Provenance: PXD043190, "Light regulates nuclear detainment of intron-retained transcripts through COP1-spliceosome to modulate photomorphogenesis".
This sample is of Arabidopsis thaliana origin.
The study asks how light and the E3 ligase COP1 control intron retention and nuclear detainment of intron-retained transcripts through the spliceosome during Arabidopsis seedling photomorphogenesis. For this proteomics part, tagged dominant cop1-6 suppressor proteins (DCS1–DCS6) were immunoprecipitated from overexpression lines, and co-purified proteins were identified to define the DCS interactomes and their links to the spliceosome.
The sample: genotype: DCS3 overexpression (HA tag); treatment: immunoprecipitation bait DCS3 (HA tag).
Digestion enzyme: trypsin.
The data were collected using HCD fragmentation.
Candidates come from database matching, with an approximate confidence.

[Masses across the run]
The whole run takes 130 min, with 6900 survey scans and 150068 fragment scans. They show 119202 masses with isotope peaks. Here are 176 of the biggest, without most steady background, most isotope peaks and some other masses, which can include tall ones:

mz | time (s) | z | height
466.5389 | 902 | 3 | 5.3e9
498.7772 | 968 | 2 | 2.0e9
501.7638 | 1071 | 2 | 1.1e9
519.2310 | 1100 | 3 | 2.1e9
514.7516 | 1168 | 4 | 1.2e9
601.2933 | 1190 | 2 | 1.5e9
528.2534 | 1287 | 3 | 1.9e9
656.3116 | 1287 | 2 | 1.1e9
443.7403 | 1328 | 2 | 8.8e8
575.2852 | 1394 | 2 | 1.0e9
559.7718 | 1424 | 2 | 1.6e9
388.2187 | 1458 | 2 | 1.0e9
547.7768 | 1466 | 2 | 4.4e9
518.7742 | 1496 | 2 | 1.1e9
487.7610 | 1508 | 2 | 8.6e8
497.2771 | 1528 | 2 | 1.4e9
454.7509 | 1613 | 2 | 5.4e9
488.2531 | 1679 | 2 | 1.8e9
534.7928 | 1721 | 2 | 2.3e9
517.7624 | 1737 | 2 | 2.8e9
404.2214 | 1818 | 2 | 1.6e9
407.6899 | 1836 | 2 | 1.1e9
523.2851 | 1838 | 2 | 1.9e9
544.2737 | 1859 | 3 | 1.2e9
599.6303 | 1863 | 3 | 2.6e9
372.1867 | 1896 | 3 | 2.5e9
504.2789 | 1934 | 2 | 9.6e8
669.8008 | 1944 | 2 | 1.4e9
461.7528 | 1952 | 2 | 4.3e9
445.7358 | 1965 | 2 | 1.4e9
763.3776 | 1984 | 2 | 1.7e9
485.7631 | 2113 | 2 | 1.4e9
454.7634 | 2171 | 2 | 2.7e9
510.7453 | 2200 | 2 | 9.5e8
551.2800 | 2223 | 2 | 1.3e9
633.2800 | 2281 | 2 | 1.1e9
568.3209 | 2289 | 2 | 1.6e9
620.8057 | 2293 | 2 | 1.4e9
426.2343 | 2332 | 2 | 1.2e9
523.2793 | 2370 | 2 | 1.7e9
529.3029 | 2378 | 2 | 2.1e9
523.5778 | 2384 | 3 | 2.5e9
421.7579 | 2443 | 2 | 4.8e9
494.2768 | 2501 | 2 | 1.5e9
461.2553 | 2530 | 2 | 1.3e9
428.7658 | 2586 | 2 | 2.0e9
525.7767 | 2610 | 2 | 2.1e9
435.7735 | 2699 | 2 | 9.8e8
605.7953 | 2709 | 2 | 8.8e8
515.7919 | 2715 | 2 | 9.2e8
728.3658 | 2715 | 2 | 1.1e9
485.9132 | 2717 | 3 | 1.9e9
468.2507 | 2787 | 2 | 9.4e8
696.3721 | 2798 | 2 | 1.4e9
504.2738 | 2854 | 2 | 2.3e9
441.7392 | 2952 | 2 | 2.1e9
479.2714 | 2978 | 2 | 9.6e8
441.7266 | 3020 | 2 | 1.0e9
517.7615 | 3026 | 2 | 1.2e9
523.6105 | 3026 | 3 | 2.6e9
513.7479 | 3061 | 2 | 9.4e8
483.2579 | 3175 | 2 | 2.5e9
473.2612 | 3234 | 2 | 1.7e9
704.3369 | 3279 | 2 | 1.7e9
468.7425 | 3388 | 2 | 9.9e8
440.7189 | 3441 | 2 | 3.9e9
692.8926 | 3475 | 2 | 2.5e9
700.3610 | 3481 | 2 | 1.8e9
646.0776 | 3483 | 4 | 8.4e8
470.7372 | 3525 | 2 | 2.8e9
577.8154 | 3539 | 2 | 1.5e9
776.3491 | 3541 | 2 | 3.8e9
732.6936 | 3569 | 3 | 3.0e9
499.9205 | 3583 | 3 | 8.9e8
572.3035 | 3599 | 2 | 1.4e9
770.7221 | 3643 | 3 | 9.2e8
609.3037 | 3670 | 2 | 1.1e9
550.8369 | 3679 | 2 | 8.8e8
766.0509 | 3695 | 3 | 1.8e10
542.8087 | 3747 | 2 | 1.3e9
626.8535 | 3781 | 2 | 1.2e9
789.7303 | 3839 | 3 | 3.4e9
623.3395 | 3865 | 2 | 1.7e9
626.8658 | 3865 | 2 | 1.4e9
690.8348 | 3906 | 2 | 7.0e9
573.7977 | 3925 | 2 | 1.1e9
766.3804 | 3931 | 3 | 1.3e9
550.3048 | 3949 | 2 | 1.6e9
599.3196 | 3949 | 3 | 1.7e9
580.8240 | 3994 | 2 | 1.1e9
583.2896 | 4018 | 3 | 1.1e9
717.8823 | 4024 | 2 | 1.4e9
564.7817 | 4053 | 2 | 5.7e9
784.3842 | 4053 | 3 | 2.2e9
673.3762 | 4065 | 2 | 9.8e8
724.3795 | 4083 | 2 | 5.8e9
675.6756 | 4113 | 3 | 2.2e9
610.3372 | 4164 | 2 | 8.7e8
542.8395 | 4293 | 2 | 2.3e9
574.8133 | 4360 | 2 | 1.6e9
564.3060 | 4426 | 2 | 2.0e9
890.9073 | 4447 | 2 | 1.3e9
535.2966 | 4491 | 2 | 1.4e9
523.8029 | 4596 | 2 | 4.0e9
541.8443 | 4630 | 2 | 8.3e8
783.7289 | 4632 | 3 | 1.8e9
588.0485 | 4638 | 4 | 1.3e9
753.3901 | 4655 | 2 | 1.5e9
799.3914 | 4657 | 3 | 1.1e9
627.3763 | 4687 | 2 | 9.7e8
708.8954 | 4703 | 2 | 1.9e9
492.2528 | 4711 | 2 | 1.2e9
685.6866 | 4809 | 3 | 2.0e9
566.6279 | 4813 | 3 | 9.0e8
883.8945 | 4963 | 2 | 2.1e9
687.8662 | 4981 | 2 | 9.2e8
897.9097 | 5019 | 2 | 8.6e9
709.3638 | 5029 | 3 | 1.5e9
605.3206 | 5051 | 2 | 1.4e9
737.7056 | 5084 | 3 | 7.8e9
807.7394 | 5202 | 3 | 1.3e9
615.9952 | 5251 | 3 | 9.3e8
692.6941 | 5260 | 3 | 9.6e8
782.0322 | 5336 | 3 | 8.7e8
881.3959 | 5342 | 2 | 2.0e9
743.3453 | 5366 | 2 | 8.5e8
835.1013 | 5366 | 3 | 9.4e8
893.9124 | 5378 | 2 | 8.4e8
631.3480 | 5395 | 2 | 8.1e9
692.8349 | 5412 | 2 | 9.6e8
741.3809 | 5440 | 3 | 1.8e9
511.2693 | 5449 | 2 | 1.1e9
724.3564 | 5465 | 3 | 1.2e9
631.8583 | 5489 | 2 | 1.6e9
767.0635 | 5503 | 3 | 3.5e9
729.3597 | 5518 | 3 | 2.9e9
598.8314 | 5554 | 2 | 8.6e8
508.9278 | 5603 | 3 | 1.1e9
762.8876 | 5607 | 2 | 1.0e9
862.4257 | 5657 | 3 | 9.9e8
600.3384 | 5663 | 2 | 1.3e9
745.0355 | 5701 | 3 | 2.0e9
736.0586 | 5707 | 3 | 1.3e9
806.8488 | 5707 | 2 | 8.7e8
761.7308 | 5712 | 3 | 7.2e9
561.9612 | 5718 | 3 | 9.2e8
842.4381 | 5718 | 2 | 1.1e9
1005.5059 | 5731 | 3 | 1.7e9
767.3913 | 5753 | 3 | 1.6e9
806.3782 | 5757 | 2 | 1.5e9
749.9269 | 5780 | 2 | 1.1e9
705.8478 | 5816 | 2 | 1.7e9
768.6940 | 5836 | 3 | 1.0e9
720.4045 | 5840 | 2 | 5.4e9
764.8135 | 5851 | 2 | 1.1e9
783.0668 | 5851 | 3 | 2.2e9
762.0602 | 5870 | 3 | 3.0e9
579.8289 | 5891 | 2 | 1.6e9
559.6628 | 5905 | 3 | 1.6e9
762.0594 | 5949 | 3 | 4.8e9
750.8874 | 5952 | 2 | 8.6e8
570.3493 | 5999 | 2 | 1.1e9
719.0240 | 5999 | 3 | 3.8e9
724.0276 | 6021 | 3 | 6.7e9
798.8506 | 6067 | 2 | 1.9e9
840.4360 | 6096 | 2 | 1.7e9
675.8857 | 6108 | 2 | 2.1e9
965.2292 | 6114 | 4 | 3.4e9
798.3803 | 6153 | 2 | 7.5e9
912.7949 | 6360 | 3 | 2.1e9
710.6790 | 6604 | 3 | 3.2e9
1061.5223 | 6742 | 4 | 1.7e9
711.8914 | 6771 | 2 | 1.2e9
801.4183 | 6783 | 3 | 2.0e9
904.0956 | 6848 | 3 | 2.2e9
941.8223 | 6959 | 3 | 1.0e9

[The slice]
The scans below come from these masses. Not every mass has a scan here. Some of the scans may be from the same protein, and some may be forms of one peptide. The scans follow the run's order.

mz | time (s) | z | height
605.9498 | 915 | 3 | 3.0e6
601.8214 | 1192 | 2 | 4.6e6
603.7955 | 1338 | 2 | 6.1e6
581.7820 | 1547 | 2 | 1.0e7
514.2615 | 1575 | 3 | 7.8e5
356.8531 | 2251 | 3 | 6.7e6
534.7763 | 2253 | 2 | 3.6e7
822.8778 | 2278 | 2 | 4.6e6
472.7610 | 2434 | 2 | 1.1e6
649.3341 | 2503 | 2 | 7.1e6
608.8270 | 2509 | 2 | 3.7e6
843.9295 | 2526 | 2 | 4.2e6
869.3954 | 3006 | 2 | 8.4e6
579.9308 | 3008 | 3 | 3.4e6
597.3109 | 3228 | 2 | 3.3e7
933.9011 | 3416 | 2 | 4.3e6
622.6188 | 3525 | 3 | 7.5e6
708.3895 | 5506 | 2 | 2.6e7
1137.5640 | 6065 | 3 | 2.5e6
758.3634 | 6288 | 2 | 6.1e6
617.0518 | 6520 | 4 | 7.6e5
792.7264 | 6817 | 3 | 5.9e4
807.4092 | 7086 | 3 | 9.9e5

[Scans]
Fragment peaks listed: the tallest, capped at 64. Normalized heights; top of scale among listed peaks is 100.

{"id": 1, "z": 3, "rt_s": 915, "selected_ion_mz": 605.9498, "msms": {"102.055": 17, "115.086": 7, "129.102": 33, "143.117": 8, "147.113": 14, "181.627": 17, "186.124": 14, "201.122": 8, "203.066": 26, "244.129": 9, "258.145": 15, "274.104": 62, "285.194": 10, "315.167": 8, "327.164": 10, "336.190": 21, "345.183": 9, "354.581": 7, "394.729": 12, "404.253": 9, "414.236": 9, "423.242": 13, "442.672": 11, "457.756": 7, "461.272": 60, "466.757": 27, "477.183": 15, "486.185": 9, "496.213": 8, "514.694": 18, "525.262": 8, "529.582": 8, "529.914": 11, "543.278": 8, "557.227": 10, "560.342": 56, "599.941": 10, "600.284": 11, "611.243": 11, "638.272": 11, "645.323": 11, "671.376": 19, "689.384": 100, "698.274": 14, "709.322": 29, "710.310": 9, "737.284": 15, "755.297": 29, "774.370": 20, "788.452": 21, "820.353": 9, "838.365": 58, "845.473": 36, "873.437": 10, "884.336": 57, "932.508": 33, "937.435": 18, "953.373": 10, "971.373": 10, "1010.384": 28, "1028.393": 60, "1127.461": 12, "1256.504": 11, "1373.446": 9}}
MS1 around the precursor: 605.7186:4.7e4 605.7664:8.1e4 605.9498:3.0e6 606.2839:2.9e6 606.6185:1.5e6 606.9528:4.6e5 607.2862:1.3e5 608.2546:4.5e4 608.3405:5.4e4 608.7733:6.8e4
Interpreted peaks: 147.113 (y1), 404.253 (y3), 461.272 (y4), 560.342 (y5), 689.384 (y6), 788.452 (y7), 394.729 (y7^2), 845.473 (y8), 423.242 (y8^2), 932.508 (y9), 466.757 (y9^2), 529.582 (y15^3), 496.213 (b5), 611.243 (b6), 698.274 (b7), 755.297 (b8), 884.336 (b9), 442.672 (b9^2), 971.373 (b10), 486.185 (b10^2), 1028.393 (b11), 1127.461 (b12), 1256.504 (b13), 129.102 (y1-H2O), 258.145 (y2-H2O), 671.376 (y6-H2O), 336.190 (y6-H2O^2), 414.236 (y8-H2O^2), 737.284 (b8-H2O), 477.183 (b10-H2O^2), 1010.384 (b11-H2O), 115.086 (a2), 186.124 (internal GK), 203.066 (internal DS), 244.129 (internal SGV), 274.104 (internal SGE), 285.194 (internal VGK), 315.167 (internal GKE), 102.055 (imm E), 529.914 (y15^3 M+1)
Assignment: AASHEDSGESGVEVGKEK
Confidence: confident, 99%

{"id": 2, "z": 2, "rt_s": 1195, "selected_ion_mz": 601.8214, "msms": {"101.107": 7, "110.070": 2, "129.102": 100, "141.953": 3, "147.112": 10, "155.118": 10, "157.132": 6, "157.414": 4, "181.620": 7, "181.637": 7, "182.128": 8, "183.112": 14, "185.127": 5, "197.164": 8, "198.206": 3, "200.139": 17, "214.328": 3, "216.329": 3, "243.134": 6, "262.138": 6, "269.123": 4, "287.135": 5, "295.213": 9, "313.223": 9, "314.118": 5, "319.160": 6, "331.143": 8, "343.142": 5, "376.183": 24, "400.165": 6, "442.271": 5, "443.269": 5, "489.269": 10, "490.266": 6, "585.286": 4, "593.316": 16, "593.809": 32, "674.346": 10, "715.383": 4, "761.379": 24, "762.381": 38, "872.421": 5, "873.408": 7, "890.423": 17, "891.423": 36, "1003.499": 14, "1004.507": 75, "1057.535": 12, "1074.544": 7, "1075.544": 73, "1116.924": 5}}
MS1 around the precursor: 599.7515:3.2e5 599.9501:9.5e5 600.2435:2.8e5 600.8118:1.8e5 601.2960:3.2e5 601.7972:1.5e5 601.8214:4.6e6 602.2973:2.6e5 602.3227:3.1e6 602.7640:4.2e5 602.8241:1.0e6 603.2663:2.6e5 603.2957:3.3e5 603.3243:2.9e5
Interpreted peaks: 147.112 (y1), 262.138 (y2), 319.160 (y3), 376.183 (y4), 489.269 (y5), 674.346 (y7), 761.379 (y8), 890.423 (y9), 1003.499 (y10), 1074.544 (y11), 200.139 (b2), 313.223 (b3), 442.271 (b4), 129.102 (y1-H2O), 872.421 (y9-H2O), 873.408 (y9-NH3), 182.128 (b2-H2O), 183.112 (b2-NH3), 295.213 (b3-H2O), 101.107 (a1), 593.316 (precursor-NH3^2)
Assignment: KALESANLGGDK
Confidence: confident, 99%

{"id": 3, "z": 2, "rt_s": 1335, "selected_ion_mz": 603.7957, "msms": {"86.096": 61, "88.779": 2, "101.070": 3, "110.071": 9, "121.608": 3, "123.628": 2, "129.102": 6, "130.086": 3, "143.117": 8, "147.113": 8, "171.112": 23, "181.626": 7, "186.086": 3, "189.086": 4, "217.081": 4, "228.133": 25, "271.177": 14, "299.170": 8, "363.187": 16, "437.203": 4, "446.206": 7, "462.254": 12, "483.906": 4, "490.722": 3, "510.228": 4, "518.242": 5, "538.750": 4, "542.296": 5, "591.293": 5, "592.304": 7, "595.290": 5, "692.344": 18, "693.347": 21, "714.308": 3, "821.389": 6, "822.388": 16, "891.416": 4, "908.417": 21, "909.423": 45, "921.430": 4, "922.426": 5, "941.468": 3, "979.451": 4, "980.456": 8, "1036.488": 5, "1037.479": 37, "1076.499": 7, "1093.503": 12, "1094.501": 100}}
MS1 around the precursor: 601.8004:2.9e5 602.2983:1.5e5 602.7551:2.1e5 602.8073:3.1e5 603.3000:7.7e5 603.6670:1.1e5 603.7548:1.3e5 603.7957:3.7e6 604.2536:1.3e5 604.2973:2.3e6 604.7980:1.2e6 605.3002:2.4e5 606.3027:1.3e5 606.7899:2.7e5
Interpreted peaks: 147.113 (y1), 363.187 (y3), 462.254 (y4), 591.293 (y5), 692.344 (y6), 821.389 (y7), 908.417 (y8), 979.451 (y9), 1036.488 (y10), 1093.503 (y11), 171.112 (b2), 228.133 (b3), 299.170 (b4), 129.102 (y1-H2O), 130.086 (y1-NH3), 446.206 (y8-NH3^2), 510.228 (y10-NH3^2), 143.117 (a2), 271.177 (a4), 186.086 (internal GGA), 189.086 (internal SE-CO), 217.081 (internal SE), 86.096 (imm L/I)
Assignment: IGGASETEVSEK
Confidence: confident, 99%

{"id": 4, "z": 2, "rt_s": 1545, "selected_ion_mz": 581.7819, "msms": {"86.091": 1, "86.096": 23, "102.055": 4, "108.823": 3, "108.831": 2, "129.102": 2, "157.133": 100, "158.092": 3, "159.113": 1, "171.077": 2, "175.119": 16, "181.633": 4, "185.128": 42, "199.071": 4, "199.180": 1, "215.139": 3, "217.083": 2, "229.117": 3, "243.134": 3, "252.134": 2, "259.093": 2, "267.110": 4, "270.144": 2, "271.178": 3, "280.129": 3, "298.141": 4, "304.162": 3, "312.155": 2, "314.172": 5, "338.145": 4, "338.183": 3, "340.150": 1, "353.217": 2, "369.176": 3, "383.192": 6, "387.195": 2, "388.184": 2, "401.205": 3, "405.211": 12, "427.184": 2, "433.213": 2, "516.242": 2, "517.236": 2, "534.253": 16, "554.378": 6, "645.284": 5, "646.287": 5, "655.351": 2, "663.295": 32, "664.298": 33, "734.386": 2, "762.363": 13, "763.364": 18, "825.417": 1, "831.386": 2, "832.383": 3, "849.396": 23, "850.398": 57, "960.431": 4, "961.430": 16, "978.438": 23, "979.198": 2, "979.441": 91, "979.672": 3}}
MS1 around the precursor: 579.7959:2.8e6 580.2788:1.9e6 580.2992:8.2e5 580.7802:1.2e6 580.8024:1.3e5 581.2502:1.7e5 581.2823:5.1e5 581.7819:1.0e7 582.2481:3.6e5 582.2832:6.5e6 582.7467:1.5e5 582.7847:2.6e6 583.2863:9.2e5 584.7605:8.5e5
Interpreted peaks: 175.119 (y1), 304.162 (y2), 405.211 (y3), 534.253 (y4), 663.295 (y5), 762.363 (y6), 849.396 (y7), 978.438 (y8), 185.128 (b2), 314.172 (b3), 401.205 (b4), 158.092 (y1-NH3), 387.195 (y3-H2O), 388.184 (y3-NH3), 516.242 (y4-H2O), 645.284 (y5-H2O), 831.386 (y7-H2O), 960.431 (y8-H2O), 383.192 (b4-H2O), 157.133 (a2), 199.071 (internal ES-H2O), 215.139 (internal IE-CO), 217.083 (internal ES), 229.117 (internal VE), 243.134 (internal IE), 259.093 (internal EE), 86.096 (imm L/I), 102.055 (imm E)
Assignment: AIESVEETER
Confidence: confident, 99%

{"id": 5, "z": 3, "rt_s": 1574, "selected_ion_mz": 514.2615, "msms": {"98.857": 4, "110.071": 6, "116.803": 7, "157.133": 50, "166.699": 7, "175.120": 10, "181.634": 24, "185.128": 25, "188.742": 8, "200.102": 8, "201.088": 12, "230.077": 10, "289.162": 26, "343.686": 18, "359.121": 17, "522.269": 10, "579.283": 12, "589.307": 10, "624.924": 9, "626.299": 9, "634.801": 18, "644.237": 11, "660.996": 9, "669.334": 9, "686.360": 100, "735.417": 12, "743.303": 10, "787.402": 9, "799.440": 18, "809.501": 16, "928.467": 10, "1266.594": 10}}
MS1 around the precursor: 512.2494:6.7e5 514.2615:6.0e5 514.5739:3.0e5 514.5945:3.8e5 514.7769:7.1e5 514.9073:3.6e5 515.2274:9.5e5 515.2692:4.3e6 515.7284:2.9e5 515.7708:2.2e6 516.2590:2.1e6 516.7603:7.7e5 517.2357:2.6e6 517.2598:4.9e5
Interpreted peaks: 175.120 (y1), 289.162 (y2), 589.307 (y5), 686.360 (y6), 343.686 (y6^2), 799.440 (y7), 928.467 (y8), 522.269 (y9^2), 579.283 (y10^2), 185.128 (b2), 669.334 (y6-NH3), 634.801 (y11-NH3^2), 157.133 (a2), 200.102 (internal AQ), 230.077 (internal ND), 359.121 (internal NDE)
Assignment: ALAQNDEIPGKDNR
Confidence: confident, 99%

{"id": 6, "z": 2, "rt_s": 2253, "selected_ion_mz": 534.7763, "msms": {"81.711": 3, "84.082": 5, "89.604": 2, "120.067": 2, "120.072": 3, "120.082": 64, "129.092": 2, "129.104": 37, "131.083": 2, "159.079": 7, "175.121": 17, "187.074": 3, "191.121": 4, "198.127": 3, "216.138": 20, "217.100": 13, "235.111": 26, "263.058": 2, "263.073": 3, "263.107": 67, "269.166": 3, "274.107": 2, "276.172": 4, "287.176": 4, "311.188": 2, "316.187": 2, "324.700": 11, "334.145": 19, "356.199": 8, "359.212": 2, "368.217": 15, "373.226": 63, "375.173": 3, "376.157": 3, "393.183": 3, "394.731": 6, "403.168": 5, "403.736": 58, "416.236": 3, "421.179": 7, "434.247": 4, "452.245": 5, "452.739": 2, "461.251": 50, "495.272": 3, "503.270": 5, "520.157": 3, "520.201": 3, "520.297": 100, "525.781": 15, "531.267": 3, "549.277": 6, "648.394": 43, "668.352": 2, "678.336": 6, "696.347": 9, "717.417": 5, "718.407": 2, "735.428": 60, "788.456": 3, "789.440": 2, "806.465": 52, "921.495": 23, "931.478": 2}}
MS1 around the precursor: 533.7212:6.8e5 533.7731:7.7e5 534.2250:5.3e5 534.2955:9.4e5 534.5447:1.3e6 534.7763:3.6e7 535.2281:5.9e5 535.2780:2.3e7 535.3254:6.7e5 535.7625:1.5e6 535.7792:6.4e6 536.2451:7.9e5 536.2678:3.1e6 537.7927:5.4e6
Interpreted peaks: 175.121 (y1), 276.172 (y2), 373.226 (y3), 520.297 (y4), 648.394 (y5), 324.700 (y5^2), 735.428 (y6), 368.217 (y6^2), 806.465 (y7), 403.736 (y7^2), 921.495 (y8), 461.251 (y8^2), 263.107 (b2), 334.145 (b3), 421.179 (b4), 549.277 (b5), 696.347 (b6), 356.199 (y3-NH3), 503.270 (y4-NH3), 316.187 (y5-NH3^2), 717.417 (y6-H2O), 718.407 (y6-NH3), 359.212 (y6-H2O^2), 788.456 (y7-H2O), 789.440 (y7-NH3), 394.731 (y7-H2O^2), 452.245 (y8-H2O^2), 452.739 (y8-NH3^2), 403.168 (b4-H2O), 531.267 (b5-H2O), 678.336 (b6-H2O), 235.111 (a2), 393.183 (a4), 668.352 (a6), 525.781 (precursor-H2O^2), 131.083 (internal AS-CO), 159.079 (internal AS), 187.074 (internal DA), 198.127 (internal SK-H2O), 216.138 (internal SK), 269.166 (internal ASK-H2O), 274.107 (internal DAS), 287.176 (internal ASK), 434.247 (internal ASKF), 84.082 (imm K-NH3), 120.082 (imm F)
Assignment: FDASKFPTR
Confidence: confident, 99%

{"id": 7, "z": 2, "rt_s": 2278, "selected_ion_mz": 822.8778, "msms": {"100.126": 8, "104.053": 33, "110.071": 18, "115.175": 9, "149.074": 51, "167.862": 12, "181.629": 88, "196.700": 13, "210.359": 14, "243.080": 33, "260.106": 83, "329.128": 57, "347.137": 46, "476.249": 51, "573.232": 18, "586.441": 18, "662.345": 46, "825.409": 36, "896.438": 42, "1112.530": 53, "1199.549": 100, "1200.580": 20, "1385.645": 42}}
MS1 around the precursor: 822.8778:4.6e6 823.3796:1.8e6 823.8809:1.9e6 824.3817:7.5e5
Interpreted peaks: 476.249 (y4), 662.345 (y6), 825.409 (y7), 896.438 (y8), 1199.549 (y11), 1385.645 (y13), 260.106 (b2), 347.137 (b3), 243.080 (b2-NH3), 329.128 (b3-H2O), 104.053 (imm M)
Assignment: MQSVSSEAYSVNSQK
Confidence: confident, 99%

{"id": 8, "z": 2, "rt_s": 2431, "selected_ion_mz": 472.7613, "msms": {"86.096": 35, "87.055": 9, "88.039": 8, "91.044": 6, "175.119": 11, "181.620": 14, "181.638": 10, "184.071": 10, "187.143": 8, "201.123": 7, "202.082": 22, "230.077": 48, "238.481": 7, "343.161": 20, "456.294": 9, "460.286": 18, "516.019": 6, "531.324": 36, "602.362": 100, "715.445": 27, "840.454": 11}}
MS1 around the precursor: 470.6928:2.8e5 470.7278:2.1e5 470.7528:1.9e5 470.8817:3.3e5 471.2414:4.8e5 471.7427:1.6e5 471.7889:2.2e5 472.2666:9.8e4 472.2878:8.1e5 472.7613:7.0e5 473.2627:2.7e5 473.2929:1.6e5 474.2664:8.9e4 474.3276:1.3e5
Interpreted peaks: 175.119 (y1), 460.286 (y4), 531.324 (y5), 602.362 (y6), 715.445 (y7), 230.077 (b2), 343.161 (b3), 87.055 (a1), 202.082 (a2), 86.096 (imm L/I), 88.039 (imm D)
Assignment: NDIAAAITR
Confidence: confident, 99%

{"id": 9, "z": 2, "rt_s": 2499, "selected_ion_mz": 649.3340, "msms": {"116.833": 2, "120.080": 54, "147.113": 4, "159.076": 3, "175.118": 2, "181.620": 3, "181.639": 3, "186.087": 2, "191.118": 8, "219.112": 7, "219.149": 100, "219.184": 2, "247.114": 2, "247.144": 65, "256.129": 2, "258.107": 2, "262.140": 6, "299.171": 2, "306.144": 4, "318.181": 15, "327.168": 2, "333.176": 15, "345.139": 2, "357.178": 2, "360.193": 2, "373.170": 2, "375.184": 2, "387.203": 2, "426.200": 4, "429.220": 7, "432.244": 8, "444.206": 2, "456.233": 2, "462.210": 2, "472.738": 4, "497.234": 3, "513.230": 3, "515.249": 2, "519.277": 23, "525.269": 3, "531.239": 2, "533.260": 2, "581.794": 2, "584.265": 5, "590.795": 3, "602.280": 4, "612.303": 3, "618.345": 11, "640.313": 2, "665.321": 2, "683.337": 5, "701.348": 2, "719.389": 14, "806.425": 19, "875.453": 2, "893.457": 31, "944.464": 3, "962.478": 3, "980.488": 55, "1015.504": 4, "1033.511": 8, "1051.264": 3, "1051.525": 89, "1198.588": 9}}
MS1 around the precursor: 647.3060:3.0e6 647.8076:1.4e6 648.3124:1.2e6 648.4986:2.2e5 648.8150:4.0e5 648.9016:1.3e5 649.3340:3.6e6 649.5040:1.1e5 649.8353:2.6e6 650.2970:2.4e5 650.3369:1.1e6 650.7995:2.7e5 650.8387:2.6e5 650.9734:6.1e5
Interpreted peaks: 147.113 (y1), 262.140 (y2), 333.176 (y3), 432.244 (y4), 519.277 (y5), 618.345 (y6), 719.389 (y7), 806.425 (y8), 893.457 (y9), 980.488 (y10), 1051.525 (y11), 1198.588 (y12), 247.144 (b2), 318.181 (b3), 875.453 (y9-H2O), 962.478 (y10-H2O), 1033.511 (y11-H2O), 590.795 (y12-H2O^2), 387.203 (b4-H2O), 219.149 (a2), 159.076 (internal AS), 191.118 (internal FA-CO), 219.112 (internal FA), 306.144 (internal FAS), 373.170 (internal SVAD), 375.184 (internal SSTV), 120.080 (imm F)
Assignment: VFASSSTVSVADK
Confidence: confident, 99%

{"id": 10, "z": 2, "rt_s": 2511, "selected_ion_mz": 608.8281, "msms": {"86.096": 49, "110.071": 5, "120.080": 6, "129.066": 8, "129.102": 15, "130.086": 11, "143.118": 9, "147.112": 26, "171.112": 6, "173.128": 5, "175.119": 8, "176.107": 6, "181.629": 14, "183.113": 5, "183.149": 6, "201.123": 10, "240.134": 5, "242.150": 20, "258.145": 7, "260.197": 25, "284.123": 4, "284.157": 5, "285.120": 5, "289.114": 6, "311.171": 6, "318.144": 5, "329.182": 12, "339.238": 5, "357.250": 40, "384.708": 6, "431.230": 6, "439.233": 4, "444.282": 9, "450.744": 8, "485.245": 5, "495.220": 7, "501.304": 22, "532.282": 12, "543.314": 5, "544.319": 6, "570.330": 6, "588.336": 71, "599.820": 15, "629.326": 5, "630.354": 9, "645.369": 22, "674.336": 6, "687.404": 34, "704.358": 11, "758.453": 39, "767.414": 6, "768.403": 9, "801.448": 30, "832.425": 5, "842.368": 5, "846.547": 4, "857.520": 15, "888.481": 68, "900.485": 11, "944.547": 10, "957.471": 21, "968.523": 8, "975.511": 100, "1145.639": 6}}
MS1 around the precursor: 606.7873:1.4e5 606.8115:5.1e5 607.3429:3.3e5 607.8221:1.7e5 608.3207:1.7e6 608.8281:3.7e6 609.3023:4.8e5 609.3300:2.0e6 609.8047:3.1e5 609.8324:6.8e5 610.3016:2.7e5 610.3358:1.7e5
Interpreted peaks: 147.112 (y1), 260.197 (y2), 357.250 (y3), 444.282 (y4), 501.304 (y5), 588.336 (y6), 687.404 (y7), 801.448 (y8), 888.481 (y9), 975.511 (y10), 129.066 (b2), 242.150 (b3), 329.182 (b4), 629.326 (b7), 957.471 (b11), 129.102 (y1-H2O), 130.086 (y1-NH3), 339.238 (y3-H2O), 570.330 (y6-H2O), 311.171 (b4-H2O), 599.820 (precursor-H2O^2), 143.118 (internal GL-CO), 171.112 (internal GL), 173.128 (internal LS-CO), 183.113 (internal LS-H2O), 201.123 (internal LS), 240.134 (internal GLS-H2O), 258.145 (internal GLS), 289.114 (internal SSN), 86.096 (imm L/I)
Assignment: AGLSSNVSGSPIK
Confidence: confident, 99%

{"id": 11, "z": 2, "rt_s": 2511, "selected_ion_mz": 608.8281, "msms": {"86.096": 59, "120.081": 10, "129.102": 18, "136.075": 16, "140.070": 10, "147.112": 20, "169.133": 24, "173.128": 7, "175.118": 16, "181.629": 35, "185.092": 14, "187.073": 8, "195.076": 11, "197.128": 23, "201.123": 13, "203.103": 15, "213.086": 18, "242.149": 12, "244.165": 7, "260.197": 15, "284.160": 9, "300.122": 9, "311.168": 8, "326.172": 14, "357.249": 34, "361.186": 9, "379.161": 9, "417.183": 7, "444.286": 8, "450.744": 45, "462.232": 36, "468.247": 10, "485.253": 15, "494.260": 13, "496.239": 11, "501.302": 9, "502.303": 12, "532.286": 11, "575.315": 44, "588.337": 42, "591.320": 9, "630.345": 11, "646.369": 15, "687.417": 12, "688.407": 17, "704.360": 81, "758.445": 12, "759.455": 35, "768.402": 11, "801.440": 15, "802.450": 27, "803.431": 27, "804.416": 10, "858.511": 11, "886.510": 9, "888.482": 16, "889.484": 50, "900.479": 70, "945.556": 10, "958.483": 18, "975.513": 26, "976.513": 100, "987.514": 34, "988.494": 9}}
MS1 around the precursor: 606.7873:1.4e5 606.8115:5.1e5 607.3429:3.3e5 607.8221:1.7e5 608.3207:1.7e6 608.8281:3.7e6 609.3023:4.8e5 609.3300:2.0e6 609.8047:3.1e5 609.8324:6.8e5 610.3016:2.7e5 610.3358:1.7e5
The same precursor as scan 10 and at about the same time. Shared peaks include scan 10's y3, y4, y5, y6, y7, y8, y9 and y10.
Interpreted peaks: 147.112 (y1), 260.197 (y2), 357.249 (y3), 444.286 (y4), 501.302 (y5), 588.337 (y6), 687.417 (y7), 801.440 (y8), 888.482 (y9), 975.513 (y10), 242.149 (b3), 129.102 (y1-H2O), 958.483 (y10-NH3), 311.168 (b4-H2O), 86.096 (imm L/I)
Assignment: AGLSSNVSGSPIK
Confidence: confident, 99%
Further peaks fit a co-eluting peptide: ETSPVELTGER, 2+, precursor 609.30. Ions: 175.118 (y1), 361.186 (y3), 462.232 (y4), 575.315 (y5), 704.360 (y6), 803.431 (y7), 900.479 (y8), 987.514 (y9)

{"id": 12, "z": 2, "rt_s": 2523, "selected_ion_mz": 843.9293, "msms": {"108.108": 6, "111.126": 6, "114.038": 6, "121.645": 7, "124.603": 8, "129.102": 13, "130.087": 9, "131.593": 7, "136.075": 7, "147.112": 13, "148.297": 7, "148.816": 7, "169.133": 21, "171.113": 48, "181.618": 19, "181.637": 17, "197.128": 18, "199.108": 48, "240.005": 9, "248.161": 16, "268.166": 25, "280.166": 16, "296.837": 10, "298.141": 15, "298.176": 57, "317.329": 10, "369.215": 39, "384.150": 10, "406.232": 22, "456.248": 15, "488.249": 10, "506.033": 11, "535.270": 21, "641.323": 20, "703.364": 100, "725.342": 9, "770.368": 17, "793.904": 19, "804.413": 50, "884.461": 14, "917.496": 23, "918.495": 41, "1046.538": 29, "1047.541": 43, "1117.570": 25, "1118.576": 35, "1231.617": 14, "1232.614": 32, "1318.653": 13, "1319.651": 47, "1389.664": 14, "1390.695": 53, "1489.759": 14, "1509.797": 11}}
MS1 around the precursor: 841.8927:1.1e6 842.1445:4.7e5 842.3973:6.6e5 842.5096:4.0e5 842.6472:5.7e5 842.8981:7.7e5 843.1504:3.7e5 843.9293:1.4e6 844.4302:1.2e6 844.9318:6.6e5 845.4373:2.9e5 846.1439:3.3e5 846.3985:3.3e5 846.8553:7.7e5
Interpreted peaks: 147.112 (y1), 248.161 (y2), 406.232 (y4), 535.270 (y5), 703.364 (y7), 804.413 (y8), 917.496 (y9), 1046.538 (y10), 1117.570 (y11), 1231.617 (y12), 1318.653 (y13), 199.108 (b2), 298.176 (b3), 369.215 (b4), 456.248 (b5), 641.323 (b7), 770.368 (b8), 129.102 (y1-H2O), 130.087 (y1-NH3), 280.166 (b3-H2O), 171.113 (a2), 169.133 (internal PV-CO), 197.128 (internal PV), 268.166 (internal PVA), 298.141 (internal PAE), 1118.576 (y11 M+1)
Assignment: TPVASNAEITPAESATK
Confidence: confident, 99%

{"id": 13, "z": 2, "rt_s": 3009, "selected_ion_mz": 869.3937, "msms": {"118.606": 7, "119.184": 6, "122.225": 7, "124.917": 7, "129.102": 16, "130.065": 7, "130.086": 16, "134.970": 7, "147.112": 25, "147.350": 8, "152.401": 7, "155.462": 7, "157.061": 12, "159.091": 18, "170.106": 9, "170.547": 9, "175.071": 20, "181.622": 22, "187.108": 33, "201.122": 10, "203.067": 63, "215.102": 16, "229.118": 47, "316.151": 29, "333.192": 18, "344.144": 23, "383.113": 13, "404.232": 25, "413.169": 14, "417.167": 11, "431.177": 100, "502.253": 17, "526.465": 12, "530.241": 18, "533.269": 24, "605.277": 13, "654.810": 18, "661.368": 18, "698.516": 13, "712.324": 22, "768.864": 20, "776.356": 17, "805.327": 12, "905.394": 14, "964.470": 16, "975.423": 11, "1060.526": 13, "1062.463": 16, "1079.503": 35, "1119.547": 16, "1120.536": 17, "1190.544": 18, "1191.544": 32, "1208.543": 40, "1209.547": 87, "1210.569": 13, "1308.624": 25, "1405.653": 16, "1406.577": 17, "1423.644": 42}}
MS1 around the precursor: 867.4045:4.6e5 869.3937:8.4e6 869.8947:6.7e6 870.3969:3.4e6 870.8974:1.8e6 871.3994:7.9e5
Interpreted peaks: 147.112 (y1), 333.192 (y2), 404.232 (y3), 533.269 (y4), 661.368 (y5), 964.470 (y8), 1079.503 (y9), 1208.543 (y10), 203.067 (b2), 316.151 (b3), 431.177 (b4), 530.241 (b5), 129.102 (y1-H2O), 130.086 (y1-NH3), 1062.463 (y9-NH3), 1190.544 (y10-H2O), 413.169 (b4-H2O), 175.071 (a2), 502.253 (a5), 187.108 (internal DV-CO), 201.122 (internal DI-CO), 215.102 (internal DV), 229.118 (internal DI), 344.144 (internal DID), 159.091 (imm W)
Assignment: SDIDVEDDTSKEAWK
Confidence: confident, 99%

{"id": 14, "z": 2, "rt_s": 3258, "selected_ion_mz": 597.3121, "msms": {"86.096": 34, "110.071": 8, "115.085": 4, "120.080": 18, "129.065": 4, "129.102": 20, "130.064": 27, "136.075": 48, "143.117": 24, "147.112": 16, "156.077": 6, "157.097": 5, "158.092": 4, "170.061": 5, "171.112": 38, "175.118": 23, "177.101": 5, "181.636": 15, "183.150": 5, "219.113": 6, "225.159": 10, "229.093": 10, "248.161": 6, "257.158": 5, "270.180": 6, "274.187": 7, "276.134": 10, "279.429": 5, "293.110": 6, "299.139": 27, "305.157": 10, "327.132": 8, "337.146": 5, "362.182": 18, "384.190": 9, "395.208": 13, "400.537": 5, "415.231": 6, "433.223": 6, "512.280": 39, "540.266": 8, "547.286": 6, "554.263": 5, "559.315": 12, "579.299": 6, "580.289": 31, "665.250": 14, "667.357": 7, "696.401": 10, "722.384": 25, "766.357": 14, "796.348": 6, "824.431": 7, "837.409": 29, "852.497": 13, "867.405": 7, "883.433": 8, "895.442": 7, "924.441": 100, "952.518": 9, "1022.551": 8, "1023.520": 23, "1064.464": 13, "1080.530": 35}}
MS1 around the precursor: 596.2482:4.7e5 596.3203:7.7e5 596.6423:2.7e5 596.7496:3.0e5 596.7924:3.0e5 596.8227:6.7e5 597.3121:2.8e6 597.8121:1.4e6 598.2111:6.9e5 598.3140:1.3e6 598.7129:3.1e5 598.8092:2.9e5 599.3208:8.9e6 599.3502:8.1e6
Interpreted peaks: 147.112 (y1), 559.315 (y5), 722.384 (y6), 837.409 (y7), 924.441 (y8), 1023.520 (y9), 1080.530 (y10), 171.112 (b2), 270.180 (b3), 129.102 (y1-H2O), 143.117 (a2), 157.097 (internal GV), 229.093 (internal NN), 86.096 (imm L/I), 136.075 (imm Y)
Assignment: LGVSDYNNALK
Confidence: fairly confident, 95%

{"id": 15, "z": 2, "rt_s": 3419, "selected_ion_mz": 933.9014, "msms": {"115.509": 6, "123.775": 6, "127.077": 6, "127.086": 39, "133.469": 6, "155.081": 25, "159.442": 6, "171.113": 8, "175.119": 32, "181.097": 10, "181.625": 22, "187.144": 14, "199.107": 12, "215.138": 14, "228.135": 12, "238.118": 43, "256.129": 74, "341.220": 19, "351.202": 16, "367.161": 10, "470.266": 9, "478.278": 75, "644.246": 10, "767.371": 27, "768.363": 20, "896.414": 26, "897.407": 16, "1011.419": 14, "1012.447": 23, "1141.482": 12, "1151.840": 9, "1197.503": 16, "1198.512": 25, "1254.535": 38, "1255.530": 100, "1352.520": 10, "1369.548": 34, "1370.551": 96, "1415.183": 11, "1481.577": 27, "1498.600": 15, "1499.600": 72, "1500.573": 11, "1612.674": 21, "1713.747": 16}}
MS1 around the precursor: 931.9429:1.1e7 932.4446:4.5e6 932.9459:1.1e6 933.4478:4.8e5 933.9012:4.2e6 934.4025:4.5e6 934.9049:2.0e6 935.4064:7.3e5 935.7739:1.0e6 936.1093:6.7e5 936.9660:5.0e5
Interpreted peaks: 175.119 (y1), 478.278 (y4), 767.371 (y7), 896.414 (y8), 1197.503 (y11), 1254.535 (y12), 1369.548 (y13), 1498.600 (y14), 155.081 (b2), 256.129 (b3), 1352.520 (y13-NH3), 1481.577 (y14-NH3), 238.118 (b3-H2O), 351.202 (b4-H2O), 127.086 (a2), 228.135 (a3), 171.113 (internal PT-CO), 181.097 (internal PT-H2O), 187.144 (internal TL-CO), 199.107 (internal PT), 215.138 (internal TL)
Assignment: GPTLEDGGEDESSDGFVR
Confidence: confident, 99%

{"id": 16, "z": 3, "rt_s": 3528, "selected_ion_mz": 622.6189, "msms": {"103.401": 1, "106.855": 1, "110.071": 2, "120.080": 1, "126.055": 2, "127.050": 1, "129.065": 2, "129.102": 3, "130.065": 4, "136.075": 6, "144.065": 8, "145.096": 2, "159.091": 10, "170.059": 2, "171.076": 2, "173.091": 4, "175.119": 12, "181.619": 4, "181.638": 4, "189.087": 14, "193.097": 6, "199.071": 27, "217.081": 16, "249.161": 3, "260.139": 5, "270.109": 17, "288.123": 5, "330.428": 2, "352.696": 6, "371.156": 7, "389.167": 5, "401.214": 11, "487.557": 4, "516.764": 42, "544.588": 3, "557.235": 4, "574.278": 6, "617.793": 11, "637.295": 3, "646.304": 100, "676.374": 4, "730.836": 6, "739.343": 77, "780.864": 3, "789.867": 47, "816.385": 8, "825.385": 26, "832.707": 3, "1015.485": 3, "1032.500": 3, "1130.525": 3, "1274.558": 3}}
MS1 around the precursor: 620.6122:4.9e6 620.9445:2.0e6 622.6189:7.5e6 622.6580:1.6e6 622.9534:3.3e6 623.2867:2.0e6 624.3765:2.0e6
Interpreted peaks: 175.119 (y1), 401.214 (y3), 352.696 (y5^2), 516.764 (y8^2), 574.278 (y9^2), 617.793 (y10^2), 646.304 (y11^2), 739.343 (y12^2), 789.867 (y13^2), 825.385 (y14^2), 217.081 (b2), 389.167 (b4), 1015.485 (y8-NH3), 1130.525 (y9-NH3), 637.295 (y11-H2O^2), 730.836 (y12-NH3^2), 780.864 (y13-H2O^2), 199.071 (b2-H2O), 270.109 (b3-H2O), 371.156 (b4-H2O), 557.235 (b5-H2O), 189.087 (a2), 145.096 (internal TA-CO), 173.091 (internal TA), 120.080 (imm F), 159.091 (imm W)
Assignment: DTATWGSDAQEFRPER
Confidence: leaning, 70%
Next best: DTATWGSNAEEFRPER [doubtful, 25%]
The fragments do not clearly separate these candidates.

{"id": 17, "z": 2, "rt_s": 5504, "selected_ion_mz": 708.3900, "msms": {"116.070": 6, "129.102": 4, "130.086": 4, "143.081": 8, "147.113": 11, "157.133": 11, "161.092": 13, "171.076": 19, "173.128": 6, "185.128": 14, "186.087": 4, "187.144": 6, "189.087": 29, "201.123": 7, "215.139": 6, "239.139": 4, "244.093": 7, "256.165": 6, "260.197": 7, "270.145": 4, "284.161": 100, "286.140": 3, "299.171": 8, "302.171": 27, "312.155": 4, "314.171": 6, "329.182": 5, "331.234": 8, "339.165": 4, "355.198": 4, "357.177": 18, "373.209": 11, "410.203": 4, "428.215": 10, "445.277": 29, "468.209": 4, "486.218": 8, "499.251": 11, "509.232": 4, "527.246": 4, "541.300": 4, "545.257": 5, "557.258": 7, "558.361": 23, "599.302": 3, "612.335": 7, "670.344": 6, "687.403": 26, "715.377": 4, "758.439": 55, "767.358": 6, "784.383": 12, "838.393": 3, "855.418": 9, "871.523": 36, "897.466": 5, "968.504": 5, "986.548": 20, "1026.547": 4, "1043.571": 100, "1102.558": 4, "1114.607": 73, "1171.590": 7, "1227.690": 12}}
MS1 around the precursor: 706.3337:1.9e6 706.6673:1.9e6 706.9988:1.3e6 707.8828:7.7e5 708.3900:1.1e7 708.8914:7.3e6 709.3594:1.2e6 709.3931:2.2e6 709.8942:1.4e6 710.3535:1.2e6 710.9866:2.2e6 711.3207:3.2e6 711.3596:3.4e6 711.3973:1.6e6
Interpreted peaks: 147.113 (y1), 260.197 (y2), 331.234 (y3), 445.277 (y4), 558.361 (y5), 687.403 (y6), 758.439 (y7), 871.523 (y8), 986.548 (y9), 1043.571 (y10), 1114.607 (y11), 1227.690 (y12), 189.087 (b2), 302.171 (b3), 373.209 (b4), 545.257 (b6), 129.102 (y1-H2O), 130.086 (y1-NH3), 1026.547 (y10-NH3), 171.076 (b2-H2O), 284.161 (b3-H2O), 355.198 (b4-H2O), 527.246 (b6-H2O), 161.092 (a2), 157.133 (internal LA-CO), 185.128 (internal LA), 186.087 (internal NA), 187.144 (internal TL-CO), 215.139 (internal TL), 244.093 (internal AGD), 286.140 (internal GDL), 299.171 (internal INA), 314.171 (internal LAE), 339.165 (internal EIN-H2O), 357.177 (internal EIN), 428.215 (internal AEIN)
Assignment: STLAGDLAEINAIK
Confidence: confident, 99%

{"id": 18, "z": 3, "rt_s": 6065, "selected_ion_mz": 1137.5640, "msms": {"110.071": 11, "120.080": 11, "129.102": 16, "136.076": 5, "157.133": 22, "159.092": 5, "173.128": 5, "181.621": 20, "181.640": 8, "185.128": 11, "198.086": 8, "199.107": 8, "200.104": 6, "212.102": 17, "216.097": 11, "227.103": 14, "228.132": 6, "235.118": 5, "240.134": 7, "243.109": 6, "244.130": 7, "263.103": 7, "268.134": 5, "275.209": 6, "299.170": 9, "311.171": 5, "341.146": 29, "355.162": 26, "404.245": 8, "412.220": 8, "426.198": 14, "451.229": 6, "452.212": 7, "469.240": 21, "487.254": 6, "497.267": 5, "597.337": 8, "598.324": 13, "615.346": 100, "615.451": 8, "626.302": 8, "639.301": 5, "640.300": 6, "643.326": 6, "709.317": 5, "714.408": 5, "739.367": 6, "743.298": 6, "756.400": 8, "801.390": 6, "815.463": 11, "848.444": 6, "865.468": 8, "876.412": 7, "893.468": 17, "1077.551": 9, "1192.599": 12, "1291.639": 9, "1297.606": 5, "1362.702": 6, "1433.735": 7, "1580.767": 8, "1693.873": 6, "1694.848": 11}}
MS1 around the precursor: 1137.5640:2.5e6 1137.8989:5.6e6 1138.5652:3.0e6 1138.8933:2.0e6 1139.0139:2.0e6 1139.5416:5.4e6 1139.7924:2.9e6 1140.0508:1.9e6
Interpreted peaks: 275.209 (y2), 404.245 (y3), 615.346 (y5), 714.408 (y6), 815.463 (y7), 1192.599 (y10), 1291.639 (y11), 1362.702 (y12), 185.128 (b2), 299.170 (b3), 643.326 (b6), 756.400 (b7), 893.468 (b8), 1077.551 (b10), 1693.873 (b15), 129.102 (y1-H2O), 597.337 (y5-H2O), 598.324 (y5-NH3), 801.390 (y14-H2O^2), 626.302 (b6-NH3), 739.367 (b7-NH3), 487.254 (b9-NH3^2), 157.133 (a2), 865.468 (a8), 198.086 (internal NT-H2O), 199.107 (internal PE-CO), 200.104 (internal QA), 212.102 (internal NP), 216.097 (internal NT), 227.103 (internal PE), 235.118 (internal HP), 243.109 (internal NQ), 263.103 (internal DF), 311.171 (internal VPN), 341.146 (internal NPE), 355.162 (internal PEQ), 412.220 (internal PSIN), 426.198 (internal PEQA), 469.240 (internal PNEK), 110.071 (imm H), 120.080 (imm F), 159.092 (imm W)
Assignment: AINTGWLHPSINQFNPEQAVDFDTVPNEKK as its M+1 isotope
Confidence: fairly confident, 90%
Next best: AINTGWLHPSIN[Deamidated]QFNPEQAVDFDTVPNEKK [doubtful, 5%]
Either deamidation, or the instrument picked a heavier isotope.

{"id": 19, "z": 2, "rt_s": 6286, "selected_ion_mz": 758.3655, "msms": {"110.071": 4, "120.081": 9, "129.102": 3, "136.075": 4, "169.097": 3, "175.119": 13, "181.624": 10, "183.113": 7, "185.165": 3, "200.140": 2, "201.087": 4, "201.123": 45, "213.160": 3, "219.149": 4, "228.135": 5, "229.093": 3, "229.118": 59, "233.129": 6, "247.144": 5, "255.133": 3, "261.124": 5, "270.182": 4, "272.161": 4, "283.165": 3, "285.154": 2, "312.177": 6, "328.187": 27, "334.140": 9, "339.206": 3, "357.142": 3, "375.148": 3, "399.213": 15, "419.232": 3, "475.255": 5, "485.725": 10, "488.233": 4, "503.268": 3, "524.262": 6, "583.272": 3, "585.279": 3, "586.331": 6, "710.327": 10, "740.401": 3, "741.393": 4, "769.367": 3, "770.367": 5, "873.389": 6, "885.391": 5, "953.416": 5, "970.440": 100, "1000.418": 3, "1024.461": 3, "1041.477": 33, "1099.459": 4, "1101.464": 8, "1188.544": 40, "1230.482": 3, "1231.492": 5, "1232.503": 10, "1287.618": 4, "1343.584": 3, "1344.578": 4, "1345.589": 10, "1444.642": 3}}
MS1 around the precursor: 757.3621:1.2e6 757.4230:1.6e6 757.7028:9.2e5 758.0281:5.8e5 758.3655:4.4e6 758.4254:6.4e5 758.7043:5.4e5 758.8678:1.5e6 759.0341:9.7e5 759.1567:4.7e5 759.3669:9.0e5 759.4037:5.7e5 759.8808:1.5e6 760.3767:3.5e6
Interpreted peaks: 175.119 (y1), 524.262 (y3), 710.327 (y5), 873.389 (y6), 970.440 (y7), 485.725 (y7^2), 1041.477 (y8), 1188.544 (y9), 1287.618 (y10), 229.118 (b2), 328.187 (b3), 475.255 (b4), 953.416 (y7-NH3), 1024.461 (y8-NH3), 201.123 (a2), 169.097 (internal AP), 185.165 (internal LV-CO), 213.160 (internal LV), 219.149 (internal VF-CO), 233.129 (internal PY-CO), 247.144 (internal VF), 261.124 (internal PY), 120.081 (imm F), 136.075 (imm Y)
Assignment: DLVFAPYGEYWR
Confidence: confident, 99%

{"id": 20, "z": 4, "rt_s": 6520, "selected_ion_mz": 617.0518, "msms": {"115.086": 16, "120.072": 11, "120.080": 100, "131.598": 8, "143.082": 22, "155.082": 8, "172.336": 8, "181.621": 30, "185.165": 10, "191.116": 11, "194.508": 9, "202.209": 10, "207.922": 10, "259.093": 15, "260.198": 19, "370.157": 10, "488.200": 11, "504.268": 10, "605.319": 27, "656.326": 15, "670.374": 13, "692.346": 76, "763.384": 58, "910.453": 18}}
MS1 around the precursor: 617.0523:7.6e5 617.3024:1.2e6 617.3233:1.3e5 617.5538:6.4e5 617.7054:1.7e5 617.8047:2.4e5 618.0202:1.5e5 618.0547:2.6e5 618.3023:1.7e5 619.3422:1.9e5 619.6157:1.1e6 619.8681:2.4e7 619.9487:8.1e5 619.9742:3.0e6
Interpreted peaks: 260.198 (y2), 504.268 (y4), 605.319 (y5), 692.346 (y6), 763.384 (y7), 910.453 (y8), 143.082 (b2), 488.200 (b5), 115.086 (a2), 259.093 (internal EE), 656.326 (internal PSDVKE), 120.080 (imm F)
Assignment: AAEESPSDVKEIVEAFASTEDLK
Confidence: fairly confident, 90%

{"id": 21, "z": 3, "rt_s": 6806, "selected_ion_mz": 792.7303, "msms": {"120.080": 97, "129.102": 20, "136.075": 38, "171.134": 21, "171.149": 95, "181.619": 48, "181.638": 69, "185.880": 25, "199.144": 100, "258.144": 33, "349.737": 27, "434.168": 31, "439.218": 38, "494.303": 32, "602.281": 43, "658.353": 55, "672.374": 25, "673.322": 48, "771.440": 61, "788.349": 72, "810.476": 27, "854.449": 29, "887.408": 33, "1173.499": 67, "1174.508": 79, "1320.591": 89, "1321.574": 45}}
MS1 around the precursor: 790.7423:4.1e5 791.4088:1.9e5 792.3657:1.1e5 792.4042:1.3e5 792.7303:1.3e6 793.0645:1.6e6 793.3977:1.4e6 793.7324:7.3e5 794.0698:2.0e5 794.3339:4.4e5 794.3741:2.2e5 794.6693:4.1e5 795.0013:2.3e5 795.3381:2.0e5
Interpreted peaks: 439.218 (y3), 602.281 (y4), 673.322 (y5), 788.349 (y6), 887.408 (y7), 1173.499 (y10), 1320.591 (y11), 199.144 (b2), 658.353 (b7), 771.440 (b8), 129.102 (y1-H2O), 258.144 (y2-H2O), 171.149 (a2), 434.168 (internal FGND), 120.080 (imm F), 136.075 (imm Y), 1174.508 (y10 M+1)
Assignment: VVITGMGLVSVFGNDVDAYYEK
Confidence: fairly confident, 90%

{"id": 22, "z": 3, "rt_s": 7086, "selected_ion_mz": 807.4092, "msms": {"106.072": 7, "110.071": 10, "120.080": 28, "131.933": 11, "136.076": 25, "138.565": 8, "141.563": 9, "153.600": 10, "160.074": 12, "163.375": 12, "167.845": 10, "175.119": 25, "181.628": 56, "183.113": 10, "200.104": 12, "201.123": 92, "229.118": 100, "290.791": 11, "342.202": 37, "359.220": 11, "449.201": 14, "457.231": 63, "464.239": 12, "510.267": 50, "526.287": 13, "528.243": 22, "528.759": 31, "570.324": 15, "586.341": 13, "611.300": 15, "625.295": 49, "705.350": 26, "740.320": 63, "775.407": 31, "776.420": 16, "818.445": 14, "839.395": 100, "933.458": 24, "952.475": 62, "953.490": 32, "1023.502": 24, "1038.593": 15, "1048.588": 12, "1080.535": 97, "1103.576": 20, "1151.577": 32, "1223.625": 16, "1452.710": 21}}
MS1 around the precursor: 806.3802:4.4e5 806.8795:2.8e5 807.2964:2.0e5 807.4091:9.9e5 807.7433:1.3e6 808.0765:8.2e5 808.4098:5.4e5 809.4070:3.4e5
Interpreted peaks: 175.119 (y1), 510.267 (y4), 625.295 (y5), 740.320 (y6), 839.395 (y7), 952.475 (y8), 1023.502 (y9), 1080.535 (y10), 1151.577 (y11), 1452.710 (y14), 229.118 (b2), 342.202 (b3), 457.231 (b4), 201.123 (a2), 200.104 (internal AAG), 120.080 (imm F)
Assignment: DLLDISPTLTEAAGAIVDDSFTR
Confidence: confident, 99%

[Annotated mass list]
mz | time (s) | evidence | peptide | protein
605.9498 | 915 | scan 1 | AASHEDSGESGVEVGKEK | FAX3
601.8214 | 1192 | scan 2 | KALESANLGGDK | KAS1
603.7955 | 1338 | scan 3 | IGGASETEVSEK | At2g33210
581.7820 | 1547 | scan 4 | AIESVEETER | PAP1
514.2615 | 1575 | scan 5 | ALAQNDEIPGKDNR | At1g78180
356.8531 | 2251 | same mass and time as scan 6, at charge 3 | FDASKFPTR | KAS1
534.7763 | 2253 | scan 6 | FDASKFPTR | KAS1
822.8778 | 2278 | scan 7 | MQSVSSEAYSVNSQK | FAX3
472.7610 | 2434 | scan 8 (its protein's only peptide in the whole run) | NDIAAAITR | NFYC1 (or a close relative) (rests on one peptide)
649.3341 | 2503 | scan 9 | VFASSSTVSVADK | PAP1
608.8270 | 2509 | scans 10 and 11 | AGLSSNVSGSPIK | CLPP6
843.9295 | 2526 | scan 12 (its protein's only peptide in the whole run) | TPVASNAEITPAESATK | VPS20.1 (rests on one peptide)
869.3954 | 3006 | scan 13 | SDIDVEDDTSKEAWK | FAX3
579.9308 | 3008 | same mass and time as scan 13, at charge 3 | SDIDVEDDTSKEAWK | FAX3
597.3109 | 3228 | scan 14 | LGVSDYNNALK | XK1
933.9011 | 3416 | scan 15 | GPTLEDGGEDESSDGFVR | FAX3
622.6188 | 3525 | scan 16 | DTATWGSDAQEFRPER (uncertain) | CYP71A16, if the peptide is right
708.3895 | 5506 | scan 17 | STLAGDLAEINAIK | KAS1
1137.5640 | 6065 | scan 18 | AINTGWLHPSINQFNPEQAVDFDTVPNEKK as its M+1 isotope | KAS1
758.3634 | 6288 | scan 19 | DLVFAPYGEYWR | CYP71A16
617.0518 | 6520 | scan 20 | AAEESPSDVKEIVEAFASTEDLK | FAX3
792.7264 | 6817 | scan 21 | VVITGMGLVSVFGNDVDAYYEK | KAS1
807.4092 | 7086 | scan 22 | DLLDISPTLTEAAGAIVDDSFTR | GPAT9

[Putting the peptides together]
- Scans 1, 7, 13, 15 and 20: 5 peptides of Protein FATTY ACID EXPORT 3, chloroplastic (FAX3, Q9ZVH7). These scans cover residues 75-107, 120-134, 175-197 and 315-332 of its 335 residues.
- Scans 2, 6, 17, 18 and 21: 5 peptides of 3-oxoacyl-[acyl-carrier-protein] synthase I, chloroplastic (KAS1, P52410). These scans cover residues 63-84, 98-106, 141-152, 367-380 and 416-445 of its 473 residues.
- Scans 4 and 9: 2 peptides of Probable plastid-lipid-associated protein 1, chloroplastic (PAP1, O81439). These scans cover residues 71-93 of its 318 residues.